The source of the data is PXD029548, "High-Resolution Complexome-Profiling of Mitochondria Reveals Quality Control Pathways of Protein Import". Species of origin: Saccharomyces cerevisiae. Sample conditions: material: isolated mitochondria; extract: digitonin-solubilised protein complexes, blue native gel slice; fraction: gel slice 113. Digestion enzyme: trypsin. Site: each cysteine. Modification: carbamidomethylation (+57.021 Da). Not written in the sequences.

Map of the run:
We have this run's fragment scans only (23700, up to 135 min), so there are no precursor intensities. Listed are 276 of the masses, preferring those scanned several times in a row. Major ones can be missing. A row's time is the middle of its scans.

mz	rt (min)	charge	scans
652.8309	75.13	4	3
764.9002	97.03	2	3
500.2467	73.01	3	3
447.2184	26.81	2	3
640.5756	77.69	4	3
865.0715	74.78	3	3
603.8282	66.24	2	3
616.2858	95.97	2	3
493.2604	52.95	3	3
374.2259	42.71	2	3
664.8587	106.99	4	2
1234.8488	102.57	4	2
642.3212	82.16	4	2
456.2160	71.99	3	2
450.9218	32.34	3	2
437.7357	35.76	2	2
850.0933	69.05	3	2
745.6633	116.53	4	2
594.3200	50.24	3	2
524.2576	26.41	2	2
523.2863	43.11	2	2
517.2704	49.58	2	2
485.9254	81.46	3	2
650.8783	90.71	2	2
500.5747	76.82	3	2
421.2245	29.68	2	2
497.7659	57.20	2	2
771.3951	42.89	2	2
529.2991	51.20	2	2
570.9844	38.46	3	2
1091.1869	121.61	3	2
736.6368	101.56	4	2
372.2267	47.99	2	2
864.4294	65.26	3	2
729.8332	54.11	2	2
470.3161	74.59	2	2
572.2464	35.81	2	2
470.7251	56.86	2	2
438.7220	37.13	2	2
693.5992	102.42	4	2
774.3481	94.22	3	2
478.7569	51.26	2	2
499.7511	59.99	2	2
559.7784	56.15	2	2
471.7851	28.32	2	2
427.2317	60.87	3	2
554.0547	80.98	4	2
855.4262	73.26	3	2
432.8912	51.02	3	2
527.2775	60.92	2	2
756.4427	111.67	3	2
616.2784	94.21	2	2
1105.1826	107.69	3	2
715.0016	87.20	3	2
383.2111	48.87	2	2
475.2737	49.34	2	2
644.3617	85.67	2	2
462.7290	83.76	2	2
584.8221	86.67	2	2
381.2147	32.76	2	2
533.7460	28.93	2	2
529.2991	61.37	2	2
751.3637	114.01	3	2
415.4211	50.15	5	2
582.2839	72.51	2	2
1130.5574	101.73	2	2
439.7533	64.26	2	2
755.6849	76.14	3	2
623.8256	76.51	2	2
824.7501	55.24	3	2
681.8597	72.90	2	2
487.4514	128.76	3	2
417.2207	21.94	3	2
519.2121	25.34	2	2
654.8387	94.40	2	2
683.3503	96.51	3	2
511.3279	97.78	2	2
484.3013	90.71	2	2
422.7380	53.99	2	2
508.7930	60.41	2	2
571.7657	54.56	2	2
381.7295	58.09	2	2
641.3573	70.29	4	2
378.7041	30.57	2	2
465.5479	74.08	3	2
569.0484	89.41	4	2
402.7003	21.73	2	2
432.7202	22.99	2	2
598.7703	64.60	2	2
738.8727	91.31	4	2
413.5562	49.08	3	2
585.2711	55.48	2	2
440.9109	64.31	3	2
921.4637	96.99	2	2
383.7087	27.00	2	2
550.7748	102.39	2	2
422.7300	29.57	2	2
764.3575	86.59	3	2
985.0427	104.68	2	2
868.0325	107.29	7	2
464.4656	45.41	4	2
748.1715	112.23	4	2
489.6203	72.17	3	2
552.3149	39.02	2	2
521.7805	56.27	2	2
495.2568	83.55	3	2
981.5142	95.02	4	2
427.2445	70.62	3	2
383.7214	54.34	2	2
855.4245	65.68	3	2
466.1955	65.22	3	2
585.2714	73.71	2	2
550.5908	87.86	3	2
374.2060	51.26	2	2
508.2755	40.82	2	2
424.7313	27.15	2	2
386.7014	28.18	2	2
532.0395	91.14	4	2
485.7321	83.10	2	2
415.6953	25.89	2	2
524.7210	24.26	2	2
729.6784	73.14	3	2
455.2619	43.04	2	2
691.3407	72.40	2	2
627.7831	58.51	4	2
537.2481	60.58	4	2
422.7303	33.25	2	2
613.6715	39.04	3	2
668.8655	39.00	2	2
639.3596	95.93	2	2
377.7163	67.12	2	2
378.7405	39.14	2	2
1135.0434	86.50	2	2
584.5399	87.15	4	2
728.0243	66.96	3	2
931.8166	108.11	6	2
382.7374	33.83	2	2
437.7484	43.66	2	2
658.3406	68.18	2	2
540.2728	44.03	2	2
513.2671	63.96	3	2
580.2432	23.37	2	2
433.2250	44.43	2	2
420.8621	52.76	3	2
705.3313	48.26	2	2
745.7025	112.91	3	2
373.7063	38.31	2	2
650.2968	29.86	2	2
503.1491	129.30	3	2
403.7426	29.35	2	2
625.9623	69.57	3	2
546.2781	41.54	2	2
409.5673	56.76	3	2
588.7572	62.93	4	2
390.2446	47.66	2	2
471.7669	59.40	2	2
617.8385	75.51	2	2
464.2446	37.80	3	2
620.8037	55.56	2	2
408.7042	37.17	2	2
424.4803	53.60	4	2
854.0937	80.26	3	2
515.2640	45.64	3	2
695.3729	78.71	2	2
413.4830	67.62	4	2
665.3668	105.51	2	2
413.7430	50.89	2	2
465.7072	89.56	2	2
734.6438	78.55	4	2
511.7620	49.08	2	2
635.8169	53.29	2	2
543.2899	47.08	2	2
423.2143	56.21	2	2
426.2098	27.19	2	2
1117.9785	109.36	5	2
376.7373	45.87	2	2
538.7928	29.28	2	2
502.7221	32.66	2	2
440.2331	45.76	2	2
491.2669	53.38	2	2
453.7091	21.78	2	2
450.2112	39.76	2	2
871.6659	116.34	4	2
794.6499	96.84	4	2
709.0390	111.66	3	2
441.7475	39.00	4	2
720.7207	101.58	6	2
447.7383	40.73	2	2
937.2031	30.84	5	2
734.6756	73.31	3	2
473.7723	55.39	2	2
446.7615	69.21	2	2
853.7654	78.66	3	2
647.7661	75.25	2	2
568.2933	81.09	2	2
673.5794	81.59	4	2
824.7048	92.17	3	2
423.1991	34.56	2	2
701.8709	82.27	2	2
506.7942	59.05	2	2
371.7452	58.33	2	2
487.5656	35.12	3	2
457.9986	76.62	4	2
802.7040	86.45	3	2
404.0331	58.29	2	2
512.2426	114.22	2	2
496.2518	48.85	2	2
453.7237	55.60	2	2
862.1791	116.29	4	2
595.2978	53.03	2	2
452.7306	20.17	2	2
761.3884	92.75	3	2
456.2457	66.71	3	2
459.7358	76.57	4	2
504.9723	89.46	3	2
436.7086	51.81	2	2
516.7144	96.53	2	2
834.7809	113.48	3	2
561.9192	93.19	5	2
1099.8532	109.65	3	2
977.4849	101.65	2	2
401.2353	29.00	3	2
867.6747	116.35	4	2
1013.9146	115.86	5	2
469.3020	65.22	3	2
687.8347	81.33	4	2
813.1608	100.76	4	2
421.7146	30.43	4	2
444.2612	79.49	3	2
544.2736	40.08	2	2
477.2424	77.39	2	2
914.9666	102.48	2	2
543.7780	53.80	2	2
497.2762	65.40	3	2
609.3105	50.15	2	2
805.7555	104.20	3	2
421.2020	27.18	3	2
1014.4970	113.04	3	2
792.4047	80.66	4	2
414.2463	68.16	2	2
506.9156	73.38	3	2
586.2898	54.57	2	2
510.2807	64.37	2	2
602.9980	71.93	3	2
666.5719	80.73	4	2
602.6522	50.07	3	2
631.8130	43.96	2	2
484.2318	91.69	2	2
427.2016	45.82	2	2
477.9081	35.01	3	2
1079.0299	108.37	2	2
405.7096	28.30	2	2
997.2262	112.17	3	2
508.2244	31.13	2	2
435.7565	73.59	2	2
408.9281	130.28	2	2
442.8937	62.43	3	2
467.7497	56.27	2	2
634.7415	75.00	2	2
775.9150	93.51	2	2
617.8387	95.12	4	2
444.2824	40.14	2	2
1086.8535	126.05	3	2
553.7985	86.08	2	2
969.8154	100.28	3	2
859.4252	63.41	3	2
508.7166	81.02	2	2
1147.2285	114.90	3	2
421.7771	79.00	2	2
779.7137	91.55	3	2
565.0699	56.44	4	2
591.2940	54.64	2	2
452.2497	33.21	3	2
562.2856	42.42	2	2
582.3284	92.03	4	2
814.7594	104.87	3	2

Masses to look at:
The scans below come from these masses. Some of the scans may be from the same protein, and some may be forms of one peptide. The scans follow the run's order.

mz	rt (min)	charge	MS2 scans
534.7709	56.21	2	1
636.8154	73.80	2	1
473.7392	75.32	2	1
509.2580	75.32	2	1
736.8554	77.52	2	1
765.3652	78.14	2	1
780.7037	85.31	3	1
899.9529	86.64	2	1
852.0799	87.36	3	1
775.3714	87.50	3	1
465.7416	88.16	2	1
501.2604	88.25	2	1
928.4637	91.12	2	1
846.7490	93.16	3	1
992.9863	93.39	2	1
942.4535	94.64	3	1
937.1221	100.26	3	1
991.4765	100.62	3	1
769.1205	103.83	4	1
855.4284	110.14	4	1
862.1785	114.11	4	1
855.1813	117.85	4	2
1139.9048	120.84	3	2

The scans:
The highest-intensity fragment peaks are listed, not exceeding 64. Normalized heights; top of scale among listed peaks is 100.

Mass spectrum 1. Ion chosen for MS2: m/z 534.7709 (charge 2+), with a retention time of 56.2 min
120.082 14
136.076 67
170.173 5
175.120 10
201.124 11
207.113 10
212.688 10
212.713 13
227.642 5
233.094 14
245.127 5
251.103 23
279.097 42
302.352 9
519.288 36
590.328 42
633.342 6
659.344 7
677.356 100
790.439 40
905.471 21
Shortlist:
1. YDISAGSISR (firm, 99%)
Source protein: Non-selective voltage-gated ion channel 1 (POR1, P04840)
Identified fragments: 175.120 -> y1, 519.288 -> y5, 590.328 -> y6, 677.356 -> y7, 790.439 -> y8, 905.471 -> y9, 279.097 -> b2, 245.127 -> y2-NH3, 659.344 -> y7-H2O, 251.103 -> a2, 201.124 -> int(IS), 136.076 -> imm. Y

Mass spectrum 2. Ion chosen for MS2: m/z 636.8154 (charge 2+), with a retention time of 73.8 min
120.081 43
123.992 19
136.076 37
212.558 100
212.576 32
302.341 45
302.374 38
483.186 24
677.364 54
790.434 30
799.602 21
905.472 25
Compared with scan 1, this peptide measures about 204.09 Da heavier. Recurring here: that scan's y7, y8 and y9. Shifted by that mass: that scan's b2 to 483.186 (b4 here).
Shortlist:
1. FGYDISAGSISR (good, 90%)
Source protein: Non-selective voltage-gated ion channel 1 (POR1, P04840)
Identified fragments: 677.364 -> y7, 790.434 -> y8, 905.472 -> y9, 483.186 -> b4, 120.081 -> imm. F, 136.076 -> imm. Y

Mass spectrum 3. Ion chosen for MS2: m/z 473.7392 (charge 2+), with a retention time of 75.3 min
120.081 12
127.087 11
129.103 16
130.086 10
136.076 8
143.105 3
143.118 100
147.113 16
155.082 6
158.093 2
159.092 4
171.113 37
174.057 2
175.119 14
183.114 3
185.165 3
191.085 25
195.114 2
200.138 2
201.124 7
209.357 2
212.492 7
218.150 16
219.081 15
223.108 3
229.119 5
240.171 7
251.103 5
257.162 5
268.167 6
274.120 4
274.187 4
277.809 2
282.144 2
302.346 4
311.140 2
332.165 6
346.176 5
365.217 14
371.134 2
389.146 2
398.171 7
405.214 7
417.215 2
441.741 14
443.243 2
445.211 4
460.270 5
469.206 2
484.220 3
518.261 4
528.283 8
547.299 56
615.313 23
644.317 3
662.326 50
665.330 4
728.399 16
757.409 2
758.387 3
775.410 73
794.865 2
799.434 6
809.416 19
Shortlist:
1. M[Oxidation]ALSYFAK (firm, 99%)
Source protein: Non-selective voltage-gated ion channel 1 (POR1, P04840)
Identified fragments: 147.113 -> y1, 218.150 -> y2, 365.217 -> y3, 528.283 -> y4, 615.313 -> y5, 728.399 -> y6, 799.434 -> y7, 219.081 -> b2, 332.165 -> b3, 129.103 -> y1-H2O, 130.086 -> y1-NH3, 200.138 -> y2-H2O, 201.124 -> y2-NH3, 155.082 -> b2-CH4SO, 268.167 -> b3-CH4SO, 518.261 -> b5-CH4SO, 665.330 -> b6-CH4SO, 191.085 -> a2, 441.741 -> prec-CH4SO++, 398.171 -> int(SYF), 469.206 -> int(SYFA), 120.081 -> imm. F, 136.076 -> imm. Y

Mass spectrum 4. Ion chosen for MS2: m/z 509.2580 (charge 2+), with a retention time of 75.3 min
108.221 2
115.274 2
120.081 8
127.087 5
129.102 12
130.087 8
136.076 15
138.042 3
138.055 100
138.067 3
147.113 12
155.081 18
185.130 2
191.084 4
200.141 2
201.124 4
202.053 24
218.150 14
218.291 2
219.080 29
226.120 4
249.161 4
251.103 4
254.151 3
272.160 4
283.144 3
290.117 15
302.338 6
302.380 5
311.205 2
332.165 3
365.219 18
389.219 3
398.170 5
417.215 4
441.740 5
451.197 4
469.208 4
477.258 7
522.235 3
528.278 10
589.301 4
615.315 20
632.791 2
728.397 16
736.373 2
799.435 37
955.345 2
Relative to scan 3, the neutral mass is about 71.04 Da heavier. The peaks in common include scan 3's y1, y2, y3, y4, y5, y6 and y7. Shifted by that mass: that scan's b2 to 290.117 (b3 here).
Shortlist:
1. AM[Oxidation]ALSYFAK (firm, 99%)
Source protein: Non-selective voltage-gated ion channel 1 (POR1, P04840)
Identified fragments: 147.113 -> y1, 218.150 -> y2, 365.219 -> y3, 528.278 -> y4, 615.315 -> y5, 728.397 -> y6, 799.435 -> y7, 219.080 -> b2, 290.117 -> b3, 129.102 -> y1-H2O, 130.087 -> y1-NH3, 200.141 -> y2-H2O, 201.124 -> y2-NH3, 155.081 -> b2-CH4SO, 226.120 -> b3-CH4SO, 589.301 -> b6-CH4SO, 191.084 -> a2, 477.258 -> prec-CH4SO++, 185.130 -> int(AL), 251.103 -> int(SY), 254.151 -> int(ALS-H2O), 272.160 -> int(ALS), 332.165 -> int(M[Oxidation]AL), 398.170 -> int(SYF), 469.208 -> int(SYFA), 120.081 -> imm. F, 136.076 -> imm. Y

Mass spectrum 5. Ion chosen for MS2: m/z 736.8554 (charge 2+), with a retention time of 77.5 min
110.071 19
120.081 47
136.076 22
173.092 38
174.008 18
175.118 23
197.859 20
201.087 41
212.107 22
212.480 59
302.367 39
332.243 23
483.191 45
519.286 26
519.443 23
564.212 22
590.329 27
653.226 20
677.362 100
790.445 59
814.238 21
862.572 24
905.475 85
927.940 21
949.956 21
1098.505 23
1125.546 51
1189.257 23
Against scan 2, the neutral mass is about 200.08 Da heavier. Shared peaks include scan 2's y7, y8 and y9.
Shortlist:
1. AEFGYDISAGSISR (firm, 99%)
Source protein: Non-selective voltage-gated ion channel 1 (POR1, P04840)
Identified fragments: 175.118 -> y1, 519.286 -> y5, 590.329 -> y6, 677.362 -> y7, 790.445 -> y8, 905.475 -> y9, 1125.546 -> y11, 201.087 -> b2, 173.092 -> a2, 483.191 -> int(FGYD), 120.081 -> imm. F, 136.076 -> imm. Y

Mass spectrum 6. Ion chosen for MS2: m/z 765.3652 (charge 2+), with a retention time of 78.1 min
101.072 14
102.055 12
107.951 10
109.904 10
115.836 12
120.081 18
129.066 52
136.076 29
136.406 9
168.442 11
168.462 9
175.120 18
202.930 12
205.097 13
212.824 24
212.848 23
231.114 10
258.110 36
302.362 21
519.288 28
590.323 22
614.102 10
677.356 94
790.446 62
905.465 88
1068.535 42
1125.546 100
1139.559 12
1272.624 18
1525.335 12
Relative to scan 5, the neutral mass is about 57.02 Da heavier. The peaks in common include scan 5's y1, y5, y6, y7, y8, y9 and y11. Shifted by that mass: that scan's b2 to 258.110 (b3 here).
Shortlist:
1. GAEFGYDISAGSISR (firm, 99%)
Source protein: Non-selective voltage-gated ion channel 1 (POR1, P04840)
Identified fragments: 175.120 -> y1, 519.288 -> y5, 590.323 -> y6, 677.356 -> y7, 790.446 -> y8, 905.465 -> y9, 1068.535 -> y10, 1125.546 -> y11, 1272.624 -> y12, 129.066 -> b2, 258.110 -> b3, 101.072 -> a2, 205.097 -> int(FG), 102.055 -> imm. E, 120.081 -> imm. F, 136.076 -> imm. Y

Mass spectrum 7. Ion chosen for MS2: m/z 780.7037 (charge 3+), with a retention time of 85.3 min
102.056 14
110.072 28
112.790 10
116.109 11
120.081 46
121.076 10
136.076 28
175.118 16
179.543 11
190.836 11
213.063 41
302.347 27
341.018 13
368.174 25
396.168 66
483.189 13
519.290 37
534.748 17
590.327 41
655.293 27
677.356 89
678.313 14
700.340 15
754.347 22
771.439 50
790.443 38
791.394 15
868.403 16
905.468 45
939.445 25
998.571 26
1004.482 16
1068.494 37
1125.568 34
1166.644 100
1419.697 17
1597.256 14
Relative to scan 6, this peptide measures about 810.37 Da heavier. Shared peaks include scan 6's y1, y5, y6, y7, y8, y9 and y11. Moved by the same mass: that scan's b2 to 939.445 (b10 here), b3 to 1068.494 (b11 here).
Shortlist:
1. M[Oxidation]AHEGIVGGAEFGYDISAGSISR (firm, 98%)
Source protein: Non-selective voltage-gated ion channel 1 (POR1, P04840)
Identified fragments: 175.118 -> y1, 519.290 -> y5, 590.327 -> y6, 677.356 -> y7, 790.443 -> y8, 905.468 -> y9, 1125.568 -> y11, 655.293 -> b6, 754.347 -> b7, 868.403 -> b9, 939.445 -> b10, 1068.494 -> b11, 534.748 -> b11++, 1004.482 -> b11-CH4SO, 483.189 -> int(FGYD), 102.056 -> imm. E, 110.072 -> imm. H, 120.081 -> imm. F, 136.076 -> imm. Y

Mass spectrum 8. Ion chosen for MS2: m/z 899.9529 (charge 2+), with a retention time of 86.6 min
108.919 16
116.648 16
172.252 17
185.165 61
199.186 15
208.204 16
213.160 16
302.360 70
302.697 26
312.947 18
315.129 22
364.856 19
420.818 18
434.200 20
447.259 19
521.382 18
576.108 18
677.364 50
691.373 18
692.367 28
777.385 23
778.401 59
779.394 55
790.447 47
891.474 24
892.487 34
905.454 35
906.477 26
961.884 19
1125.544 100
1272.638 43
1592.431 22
Against scan 6, this peptide measures about 269.18 Da heavier. Recurring here: that scan's y7, y8, y9, y11 and y12.
Shortlist:
1. IVGGAEFGYDISAGSISR (good, 90%)
Source protein: Non-selective voltage-gated ion channel 1 (POR1, P04840)
Identified fragments: 677.364 -> y7, 790.447 -> y8, 905.454 -> y9, 1125.544 -> y11, 1272.638 -> y12, 213.160 -> b2, 185.165 -> a2, 315.129 -> int(GGAE)

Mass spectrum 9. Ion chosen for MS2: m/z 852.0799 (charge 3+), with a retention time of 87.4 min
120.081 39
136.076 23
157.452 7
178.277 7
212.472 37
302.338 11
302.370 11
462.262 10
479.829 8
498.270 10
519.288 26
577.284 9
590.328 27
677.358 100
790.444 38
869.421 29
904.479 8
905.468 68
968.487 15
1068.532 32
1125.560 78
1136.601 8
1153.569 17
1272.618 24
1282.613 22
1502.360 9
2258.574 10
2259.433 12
Relative to scan 7, this peptide measures about 214.13 Da heavier. The peaks in common include scan 7's y5, y6, y7, y8, y9 and y11. Shifted by that mass: that scan's b6 to 869.421 (b8 here), b7 to 968.487 (b9 here), b10 to 1153.569 (b12 here), b11 to 1282.613 (b13 here).
Shortlist:
1. LTM[Oxidation]AHEGIVGGAEFGYDISAGSISR (firm, 99%)
Source protein: Non-selective voltage-gated ion channel 1 (POR1, P04840)
Identified fragments: 462.262 -> y4, 519.288 -> y5, 590.328 -> y6, 677.358 -> y7, 790.444 -> y8, 905.468 -> y9, 1068.532 -> y10, 1125.560 -> y11, 1272.618 -> y12, 869.421 -> b8, 968.487 -> b9, 1153.569 -> b12, 577.284 -> b12++, 1282.613 -> b13, 120.081 -> imm. F, 136.076 -> imm. Y

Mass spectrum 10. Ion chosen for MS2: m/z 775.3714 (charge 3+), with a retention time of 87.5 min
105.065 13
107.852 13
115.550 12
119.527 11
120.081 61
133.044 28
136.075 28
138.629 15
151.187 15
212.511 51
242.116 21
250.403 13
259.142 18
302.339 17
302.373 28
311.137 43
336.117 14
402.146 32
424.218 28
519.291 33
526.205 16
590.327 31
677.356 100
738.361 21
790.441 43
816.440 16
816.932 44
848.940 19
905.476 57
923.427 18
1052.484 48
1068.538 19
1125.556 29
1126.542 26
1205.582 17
Against scan 7, the neutral mass is about 16.00 Da lighter. Recurring here: that scan's y5, y6, y7, y8, y9 and y11. Shifted by that mass: scan 7's b7 to 738.361, b11 to 1052.484.
Shortlist:
1. MAHEGIVGGAEFGYDISAGSISR (firm, 99%)
Source protein: Non-selective voltage-gated ion channel 1 (POR1, P04840)
Identified fragments: 519.291 -> y5, 590.327 -> y6, 677.356 -> y7, 790.441 -> y8, 905.476 -> y9, 1068.538 -> y10, 1125.556 -> y11, 526.205 -> b5, 738.361 -> b7, 923.427 -> b10, 1052.484 -> b11, 336.117 -> int(GYD), 120.081 -> imm. F, 136.075 -> imm. Y

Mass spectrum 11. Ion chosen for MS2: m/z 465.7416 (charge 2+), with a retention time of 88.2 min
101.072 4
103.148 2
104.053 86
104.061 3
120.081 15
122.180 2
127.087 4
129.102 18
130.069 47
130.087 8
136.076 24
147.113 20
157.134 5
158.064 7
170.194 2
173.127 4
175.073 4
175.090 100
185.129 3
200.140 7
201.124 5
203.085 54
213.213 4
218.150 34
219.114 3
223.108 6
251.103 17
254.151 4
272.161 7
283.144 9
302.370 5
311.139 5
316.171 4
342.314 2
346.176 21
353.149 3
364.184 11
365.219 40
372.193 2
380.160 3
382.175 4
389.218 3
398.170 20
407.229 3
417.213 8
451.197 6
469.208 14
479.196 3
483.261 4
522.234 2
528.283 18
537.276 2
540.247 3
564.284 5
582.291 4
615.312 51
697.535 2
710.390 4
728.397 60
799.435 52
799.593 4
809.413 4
Against scan 3, this peptide measures about 16.00 Da lighter. The peaks in common include that scan's y1, y2, y3, y4, y5, y6 and y7. Shifted by that mass: scan 3's b2 to 203.085, b3 to 316.171.
Shortlist:
1. MALSYFAK (firm, 99%)
Source protein: Non-selective voltage-gated ion channel 1 (POR1, P04840)
Identified fragments: 147.113 -> y1, 218.150 -> y2, 365.219 -> y3, 528.283 -> y4, 615.312 -> y5, 728.397 -> y6, 799.435 -> y7, 203.085 -> b2, 316.171 -> b3, 129.102 -> y1-H2O, 130.087 -> y1-NH3, 200.140 -> y2-H2O, 201.124 -> y2-NH3, 710.390 -> y6-H2O, 175.090 -> a2, 157.134 -> int(AL-CO), 185.129 -> int(AL), 219.114 -> int(FA), 223.108 -> int(SY-CO), 251.103 -> int(SY), 254.151 -> int(ALS-H2O), 272.161 -> int(ALS), 283.144 -> int(YF-CO), 311.139 -> int(YF), 346.176 -> int(LSY-H2O), 364.184 -> int(LSY), 380.160 -> int(SYF-H2O), 382.175 -> int(YFA), 398.170 -> int(SYF), 469.208 -> int(SYFA), 104.053 -> imm. M, 120.081 -> imm. F, 136.076 -> imm. Y

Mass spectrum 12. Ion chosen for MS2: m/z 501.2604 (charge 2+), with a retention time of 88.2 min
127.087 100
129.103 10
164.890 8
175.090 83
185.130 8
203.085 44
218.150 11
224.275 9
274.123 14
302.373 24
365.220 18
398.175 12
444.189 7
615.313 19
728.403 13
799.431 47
Compared with scan 4, the neutral mass is about 16.00 Da lighter. Recurring here: scan 4's y2, y3, y5, y6 and y7. Shifted by that mass: that scan's b2 to 203.085, b3 to 274.123.
Shortlist:
1. AMALSYFAK (firm, 99%)
Source protein: Non-selective voltage-gated ion channel 1 (POR1, P04840)
Identified fragments: 218.150 -> y2, 365.220 -> y3, 615.313 -> y5, 728.403 -> y6, 799.431 -> y7, 203.085 -> b2, 274.123 -> b3, 129.103 -> y1-H2O, 175.090 -> a2, 185.130 -> int(AL), 398.175 -> int(SYF)

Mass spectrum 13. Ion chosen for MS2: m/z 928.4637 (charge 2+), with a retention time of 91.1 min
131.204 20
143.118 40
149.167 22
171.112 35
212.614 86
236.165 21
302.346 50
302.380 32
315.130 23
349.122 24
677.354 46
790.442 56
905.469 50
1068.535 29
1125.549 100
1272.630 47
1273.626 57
Against scan 8, this peptide measures about 57.02 Da heavier. Recurring here: scan 8's y7, y8, y9, y11 and y12.
Shortlist:
1. GIVGGAEFGYDISAGSISR (good, 90%)
Source protein: Non-selective voltage-gated ion channel 1 (POR1, P04840)
Identified fragments: 677.354 -> y7, 790.442 -> y8, 905.469 -> y9, 1068.535 -> y10, 1125.549 -> y11, 1272.630 -> y12, 171.112 -> b2, 143.118 -> a2, 315.130 -> int(GGAE), 1273.626 -> y12 isotope

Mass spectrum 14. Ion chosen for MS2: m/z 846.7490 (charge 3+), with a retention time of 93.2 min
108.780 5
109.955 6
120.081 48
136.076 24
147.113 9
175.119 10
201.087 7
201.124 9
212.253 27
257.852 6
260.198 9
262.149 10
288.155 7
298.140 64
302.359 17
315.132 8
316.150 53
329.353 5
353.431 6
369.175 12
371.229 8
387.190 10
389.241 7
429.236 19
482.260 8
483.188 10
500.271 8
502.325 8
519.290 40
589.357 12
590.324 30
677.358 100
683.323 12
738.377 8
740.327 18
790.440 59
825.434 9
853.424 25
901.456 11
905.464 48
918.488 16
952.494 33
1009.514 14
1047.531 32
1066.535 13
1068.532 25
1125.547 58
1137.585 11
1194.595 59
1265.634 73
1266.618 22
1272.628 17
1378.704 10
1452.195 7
Relative to scan 9, this peptide measures about 15.99 Da lighter. Recurring here: scan 9's y5, y6, y7, y8, y9, y10, y11 and y12. Moved by the same mass: that scan's b8 to 853.424, b9 to 952.494, b12 to 1137.585, b13 to 1266.618.
Shortlist:
1. LTMAHEGIVGGAEFGYDISAGSISR (firm, 99%)
Source protein: Non-selective voltage-gated ion channel 1 (POR1, P04840)
Identified fragments: 175.119 -> y1, 262.149 -> y2, 519.290 -> y5, 590.324 -> y6, 677.358 -> y7, 790.440 -> y8, 905.464 -> y9, 1068.532 -> y10, 1125.547 -> y11, 1272.628 -> y12, 683.323 -> b6, 853.424 -> b8, 952.494 -> b9, 1009.514 -> b10, 1066.535 -> b11, 1137.585 -> b12, 1266.618 -> b13, 825.434 -> a8, 201.087 -> int(AE), 201.124 -> int(IS), 288.155 -> int(SIS), 298.140 -> int(DIS-H2O), 315.132 -> int(GGAE), 316.150 -> int(DIS), 387.190 -> int(DISA), 483.188 -> int(FGYD), 120.081 -> imm. F, 136.076 -> imm. Y

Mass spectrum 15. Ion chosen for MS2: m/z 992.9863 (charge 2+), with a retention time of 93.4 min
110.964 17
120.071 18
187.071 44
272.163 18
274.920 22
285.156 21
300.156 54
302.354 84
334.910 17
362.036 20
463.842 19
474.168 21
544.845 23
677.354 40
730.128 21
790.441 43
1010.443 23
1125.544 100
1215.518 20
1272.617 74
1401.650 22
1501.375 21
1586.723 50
Compared with scan 13, this peptide measures about 129.05 Da heavier. Shared peaks include that scan's y7, y8, y11 and y12. Shifted by that mass: scan 13's b2 to 300.156 (b3 here).
Shortlist:
1. EGIVGGAEFGYDISAGSISR (good, 90%)
Source protein: Non-selective voltage-gated ion channel 1 (POR1, P04840)
Identified fragments: 677.354 -> y7, 790.441 -> y8, 1125.544 -> y11, 1272.617 -> y12, 1401.650 -> y13, 1586.723 -> y16, 187.071 -> b2, 300.156 -> b3, 272.163 -> a3, 285.156 -> int(VGGA)

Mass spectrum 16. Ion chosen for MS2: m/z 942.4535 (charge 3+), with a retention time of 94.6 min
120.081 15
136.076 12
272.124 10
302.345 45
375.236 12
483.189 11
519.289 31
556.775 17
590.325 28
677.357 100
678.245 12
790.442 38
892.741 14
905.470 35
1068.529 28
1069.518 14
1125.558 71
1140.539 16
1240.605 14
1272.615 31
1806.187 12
Compared with scan 9, the neutral mass is about 271.12 Da heavier. The peaks in common include that scan's y5, y6, y7, y8, y9, y10, y11 and y12. Shifted by that mass: that scan's b8 to 1140.539 (b11 here).
Shortlist:
1. VGDLTM[Oxidation]AHEGIVGGAEFGYDISAGSISR (good, 85%)
Source protein: Non-selective voltage-gated ion channel 1 (POR1, P04840)
Identified fragments: 375.236 -> y3, 519.289 -> y5, 590.325 -> y6, 677.357 -> y7, 790.442 -> y8, 905.470 -> y9, 1068.529 -> y10, 1125.558 -> y11, 1272.615 -> y12, 272.124 -> b3, 1140.539 -> b11, 483.189 -> int(FGYD), 120.081 -> imm. F, 136.076 -> imm. Y

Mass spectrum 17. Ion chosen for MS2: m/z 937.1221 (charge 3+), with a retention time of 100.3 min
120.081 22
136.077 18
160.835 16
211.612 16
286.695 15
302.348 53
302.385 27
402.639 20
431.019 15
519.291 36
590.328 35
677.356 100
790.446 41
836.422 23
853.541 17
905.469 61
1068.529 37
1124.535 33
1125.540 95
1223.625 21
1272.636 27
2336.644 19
Relative to scan 16, the neutral mass is about 15.99 Da lighter. Shared peaks include that scan's y5, y6, y7, y8, y9, y10, y11 and y12. Shifted by that mass: that scan's b11 to 1124.535.
Shortlist:
1. VGDLTMAHEGIVGGAEFGYDISAGSISR (good, 90%)
Source protein: Non-selective voltage-gated ion channel 1 (POR1, P04840)
Identified fragments: 519.291 -> y5, 590.328 -> y6, 677.356 -> y7, 790.446 -> y8, 905.469 -> y9, 1068.529 -> y10, 1125.540 -> y11, 1272.636 -> y12, 1124.535 -> b11, 1223.625 -> b12, 120.081 -> imm. F, 136.077 -> imm. Y

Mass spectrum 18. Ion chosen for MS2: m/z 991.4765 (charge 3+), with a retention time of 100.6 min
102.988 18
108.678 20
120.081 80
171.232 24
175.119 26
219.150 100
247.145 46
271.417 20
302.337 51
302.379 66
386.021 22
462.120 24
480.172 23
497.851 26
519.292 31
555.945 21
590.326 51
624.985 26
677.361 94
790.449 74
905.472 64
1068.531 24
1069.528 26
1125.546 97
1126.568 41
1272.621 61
Compared with scan 16, the neutral mass is about 147.07 Da heavier. The peaks in common include scan 16's y5, y6, y7, y8, y9, y10, y11 and y12.
Shortlist:
1. FVGDLTM[Oxidation]AHEGIVGGAEFGYDISAGSISR (good, 90%)
Source protein: Non-selective voltage-gated ion channel 1 (POR1, P04840)
Identified fragments: 175.119 -> y1, 519.292 -> y5, 590.326 -> y6, 677.361 -> y7, 790.449 -> y8, 905.472 -> y9, 1068.531 -> y10, 1125.546 -> y11, 1272.621 -> y12, 247.145 -> b2, 219.150 -> a2, 120.081 -> imm. F, 1069.528 -> y10 isotope

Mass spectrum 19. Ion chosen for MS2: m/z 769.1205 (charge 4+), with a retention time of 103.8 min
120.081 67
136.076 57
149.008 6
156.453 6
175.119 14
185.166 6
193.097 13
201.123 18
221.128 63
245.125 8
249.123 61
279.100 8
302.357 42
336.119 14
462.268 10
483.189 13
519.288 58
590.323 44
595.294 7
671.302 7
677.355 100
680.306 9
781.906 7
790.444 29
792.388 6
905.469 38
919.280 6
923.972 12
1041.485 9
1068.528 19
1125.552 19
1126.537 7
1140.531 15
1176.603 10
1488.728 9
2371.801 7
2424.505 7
Against scan 18, this peptide measures about 101.05 Da heavier. Recurring here: that scan's y1, y5, y6, y7, y8, y9, y10 and y11.
Shortlist:
1. TFVGDLTM[Oxidation]AHEGIVGGAEFGYDISAGSISR (good, 90%)
Source protein: Non-selective voltage-gated ion channel 1 (POR1, P04840)
Identified fragments: 175.119 -> y1, 462.268 -> y4, 519.288 -> y5, 590.323 -> y6, 677.355 -> y7, 790.444 -> y8, 905.469 -> y9, 1068.528 -> y10, 1125.552 -> y11, 249.123 -> b2, 245.125 -> y2-NH3, 792.388 -> b16-H2O++, 221.128 -> a2, 201.123 -> int(IS), 279.100 -> int(YD), 336.119 -> int(GYD), 483.189 -> int(FGYD), 120.081 -> imm. F, 136.076 -> imm. Y

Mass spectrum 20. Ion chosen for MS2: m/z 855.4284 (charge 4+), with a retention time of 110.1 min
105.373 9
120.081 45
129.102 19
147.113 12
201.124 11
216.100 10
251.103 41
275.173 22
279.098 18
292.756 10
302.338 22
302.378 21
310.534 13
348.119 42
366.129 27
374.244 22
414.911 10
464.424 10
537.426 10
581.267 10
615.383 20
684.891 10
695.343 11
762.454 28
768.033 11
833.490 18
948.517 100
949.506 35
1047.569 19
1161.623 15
Shortlist:
1. DYSLGATLNNEQITTVDFFQNVN[Deamidated]AFLQVGAK (good, 90%)
Source protein: Non-selective voltage-gated ion channel 1 (POR1, P04840)
Identified fragments: 147.113 -> y1, 275.173 -> y3, 374.244 -> y4, 615.383 -> y6, 762.454 -> y7, 833.490 -> y8, 948.517 -> y9, 1161.623 -> y11, 279.098 -> b2, 366.129 -> b3, 129.102 -> y1-H2O, 201.124 -> y2-NH3, 348.119 -> b3-H2O, 251.103 -> a2, 120.081 -> imm. F

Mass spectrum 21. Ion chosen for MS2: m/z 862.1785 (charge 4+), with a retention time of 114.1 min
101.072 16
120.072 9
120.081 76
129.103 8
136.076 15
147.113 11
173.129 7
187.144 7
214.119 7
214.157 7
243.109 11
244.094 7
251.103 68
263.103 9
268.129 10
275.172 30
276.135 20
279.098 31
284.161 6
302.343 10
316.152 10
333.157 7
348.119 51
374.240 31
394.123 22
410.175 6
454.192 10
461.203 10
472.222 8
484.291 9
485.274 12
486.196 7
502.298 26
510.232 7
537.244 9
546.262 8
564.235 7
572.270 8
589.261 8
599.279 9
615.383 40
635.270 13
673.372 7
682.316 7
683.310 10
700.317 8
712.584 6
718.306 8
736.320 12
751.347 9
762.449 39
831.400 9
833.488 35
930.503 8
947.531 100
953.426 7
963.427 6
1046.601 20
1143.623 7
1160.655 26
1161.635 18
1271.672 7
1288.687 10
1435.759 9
Compared with scan 20, the neutral mass is about 27.00 Da heavier. Shared peaks include scan 20's b2, y1, y3, y4, y6, y7 and y8.
Shortlist:
1. DYS[Formyl]LGATLNNEQITTVDFFQNVNAFLQVGAK (tentative, 50%)
2. DYSLGAT[Formyl]LNNEQITTVDFFQNVNAFLQVGAK (speculative, 20%)
These differ only in where the modification sits.
Source protein: Non-selective voltage-gated ion channel 1 (POR1, P04840), if the peptide is right
Identified fragments, taking the likeliest candidate: 147.113 -> y1, 275.172 -> y3, 374.240 -> y4, 502.298 -> y5, 615.383 -> y6, 762.449 -> y7, 833.488 -> y8, 947.531 -> y9, 1046.601 -> y10, 1160.655 -> y11, 1288.687 -> y12, 1435.759 -> y13, 279.098 -> b2, 394.123 -> b3, 564.235 -> b5, 635.270 -> b6, 736.320 -> b7, 963.427 -> b9, 129.103 -> y1-H2O, 485.274 -> y5-NH3, 930.503 -> y9-NH3, 1143.623 -> y11-NH3, 1271.672 -> y12-NH3, 718.306 -> b7-H2O, 831.400 -> b8-H2O, 251.103 -> a2, 214.119 -> int(NV), 243.109 -> int(QN), 244.094 -> int(NE), 263.103 -> int(DF), 276.135 -> int(FQ), 316.152 -> int(TVD), 333.157 -> int(NAF), 486.196 -> int(NNEQ), 537.244 -> int(FFQN), 101.072 -> imm. Q, 120.081 -> imm. F, 136.076 -> imm. Y

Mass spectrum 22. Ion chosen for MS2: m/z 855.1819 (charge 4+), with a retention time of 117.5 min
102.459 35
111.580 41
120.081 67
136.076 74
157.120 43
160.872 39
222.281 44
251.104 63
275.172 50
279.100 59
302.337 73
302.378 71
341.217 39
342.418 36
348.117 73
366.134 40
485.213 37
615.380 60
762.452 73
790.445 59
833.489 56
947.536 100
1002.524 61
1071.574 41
Against scan 20, the neutral mass is about 0.99 Da lighter. Shared peaks include scan 20's b2, b3, y3, y6, y7 and y8. Moved by the same mass: that scan's y9 to 947.536.
Shortlist:
1. DYSLGATLNNEQITTVDFFQNVNAFLQVGAK (tentative, 60%)
Source protein: Non-selective voltage-gated ion channel 1 (POR1, P04840), if the peptide is right
Identified fragments: 275.172 -> y3, 615.380 -> y6, 762.452 -> y7, 833.489 -> y8, 947.536 -> y9, 279.100 -> b2, 366.134 -> b3, 348.117 -> b3-H2O, 251.104 -> a2, 341.217 -> int(LQV), 120.081 -> imm. F, 136.076 -> imm. Y

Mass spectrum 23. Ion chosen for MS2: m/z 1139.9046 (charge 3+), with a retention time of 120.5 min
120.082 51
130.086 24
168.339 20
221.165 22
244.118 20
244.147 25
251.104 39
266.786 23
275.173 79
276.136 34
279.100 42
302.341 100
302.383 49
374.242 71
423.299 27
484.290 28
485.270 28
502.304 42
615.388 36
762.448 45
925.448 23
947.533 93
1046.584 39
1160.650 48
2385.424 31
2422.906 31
Against scan 20, the neutral mass is about 0.99 Da lighter. Shared peaks include that scan's b2, y3, y4, y6 and y7. Moved by the same mass: scan 20's y9 to 947.533, y11 to 1160.650.
Shortlist:
1. DYSLGATLNNEQITTVDFFQNVNAFLQVGAK (good, 90%)
Source protein: Non-selective voltage-gated ion channel 1 (POR1, P04840)
Identified fragments: 275.173 -> y3, 374.242 -> y4, 502.304 -> y5, 615.388 -> y6, 762.448 -> y7, 947.533 -> y9, 1046.584 -> y10, 1160.650 -> y11, 279.100 -> b2, 130.086 -> y1-NH3, 485.270 -> y5-NH3, 251.104 -> a2, 276.136 -> int(FQ), 120.082 -> imm. F

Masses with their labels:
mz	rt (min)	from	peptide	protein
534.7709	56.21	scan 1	YDISAGSISR	POR1
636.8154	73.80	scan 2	FGYDISAGSISR	POR1
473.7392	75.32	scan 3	M[Oxidation]ALSYFAK	POR1
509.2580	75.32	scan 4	AM[Oxidation]ALSYFAK	POR1
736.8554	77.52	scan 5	AEFGYDISAGSISR	POR1
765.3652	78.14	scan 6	GAEFGYDISAGSISR	POR1
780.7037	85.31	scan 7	M[Oxidation]AHEGIVGGAEFGYDISAGSISR	POR1
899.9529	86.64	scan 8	IVGGAEFGYDISAGSISR	POR1
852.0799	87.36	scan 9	LTM[Oxidation]AHEGIVGGAEFGYDISAGSISR	POR1
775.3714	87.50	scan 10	MAHEGIVGGAEFGYDISAGSISR	POR1
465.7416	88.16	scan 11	MALSYFAK	POR1
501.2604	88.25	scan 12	AMALSYFAK	POR1
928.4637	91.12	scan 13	GIVGGAEFGYDISAGSISR	POR1
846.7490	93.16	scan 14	LTMAHEGIVGGAEFGYDISAGSISR	POR1
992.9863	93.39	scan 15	EGIVGGAEFGYDISAGSISR	POR1
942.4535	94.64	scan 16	VGDLTM[Oxidation]AHEGIVGGAEFGYDISAGSISR	POR1
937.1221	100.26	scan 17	VGDLTMAHEGIVGGAEFGYDISAGSISR	POR1
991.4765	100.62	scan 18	FVGDLTM[Oxidation]AHEGIVGGAEFGYDISAGSISR	POR1
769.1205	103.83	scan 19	TFVGDLTM[Oxidation]AHEGIVGGAEFGYDISAGSISR	POR1
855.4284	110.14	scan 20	DYSLGATLNNEQITTVDFFQNVN[Deamidated]AFLQVGAK	POR1
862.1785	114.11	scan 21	DYS[Formyl]LGATLNNEQITTVDFFQNVNAFLQVGAK (uncertain)	POR1, if the peptide is right
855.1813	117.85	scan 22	DYSLGATLNNEQITTVDFFQNVNAFLQVGAK (uncertain)	POR1, if the peptide is right
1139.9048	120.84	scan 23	DYSLGATLNNEQITTVDFFQNVNAFLQVGAK	POR1

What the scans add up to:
- Scans 1, 2, 3, 4, 5, 6, 7, 8, 9, 10, 11, 12, 13, 14, 15, 16, 17, 18, 19, 20 and 23: 15 peptides of Non-selective voltage-gated ion channel 1 (POR1, P04840). These scans cover residues 135-164 and 166-205 of its 283 residues. Scans 21 and 22 may belong here too.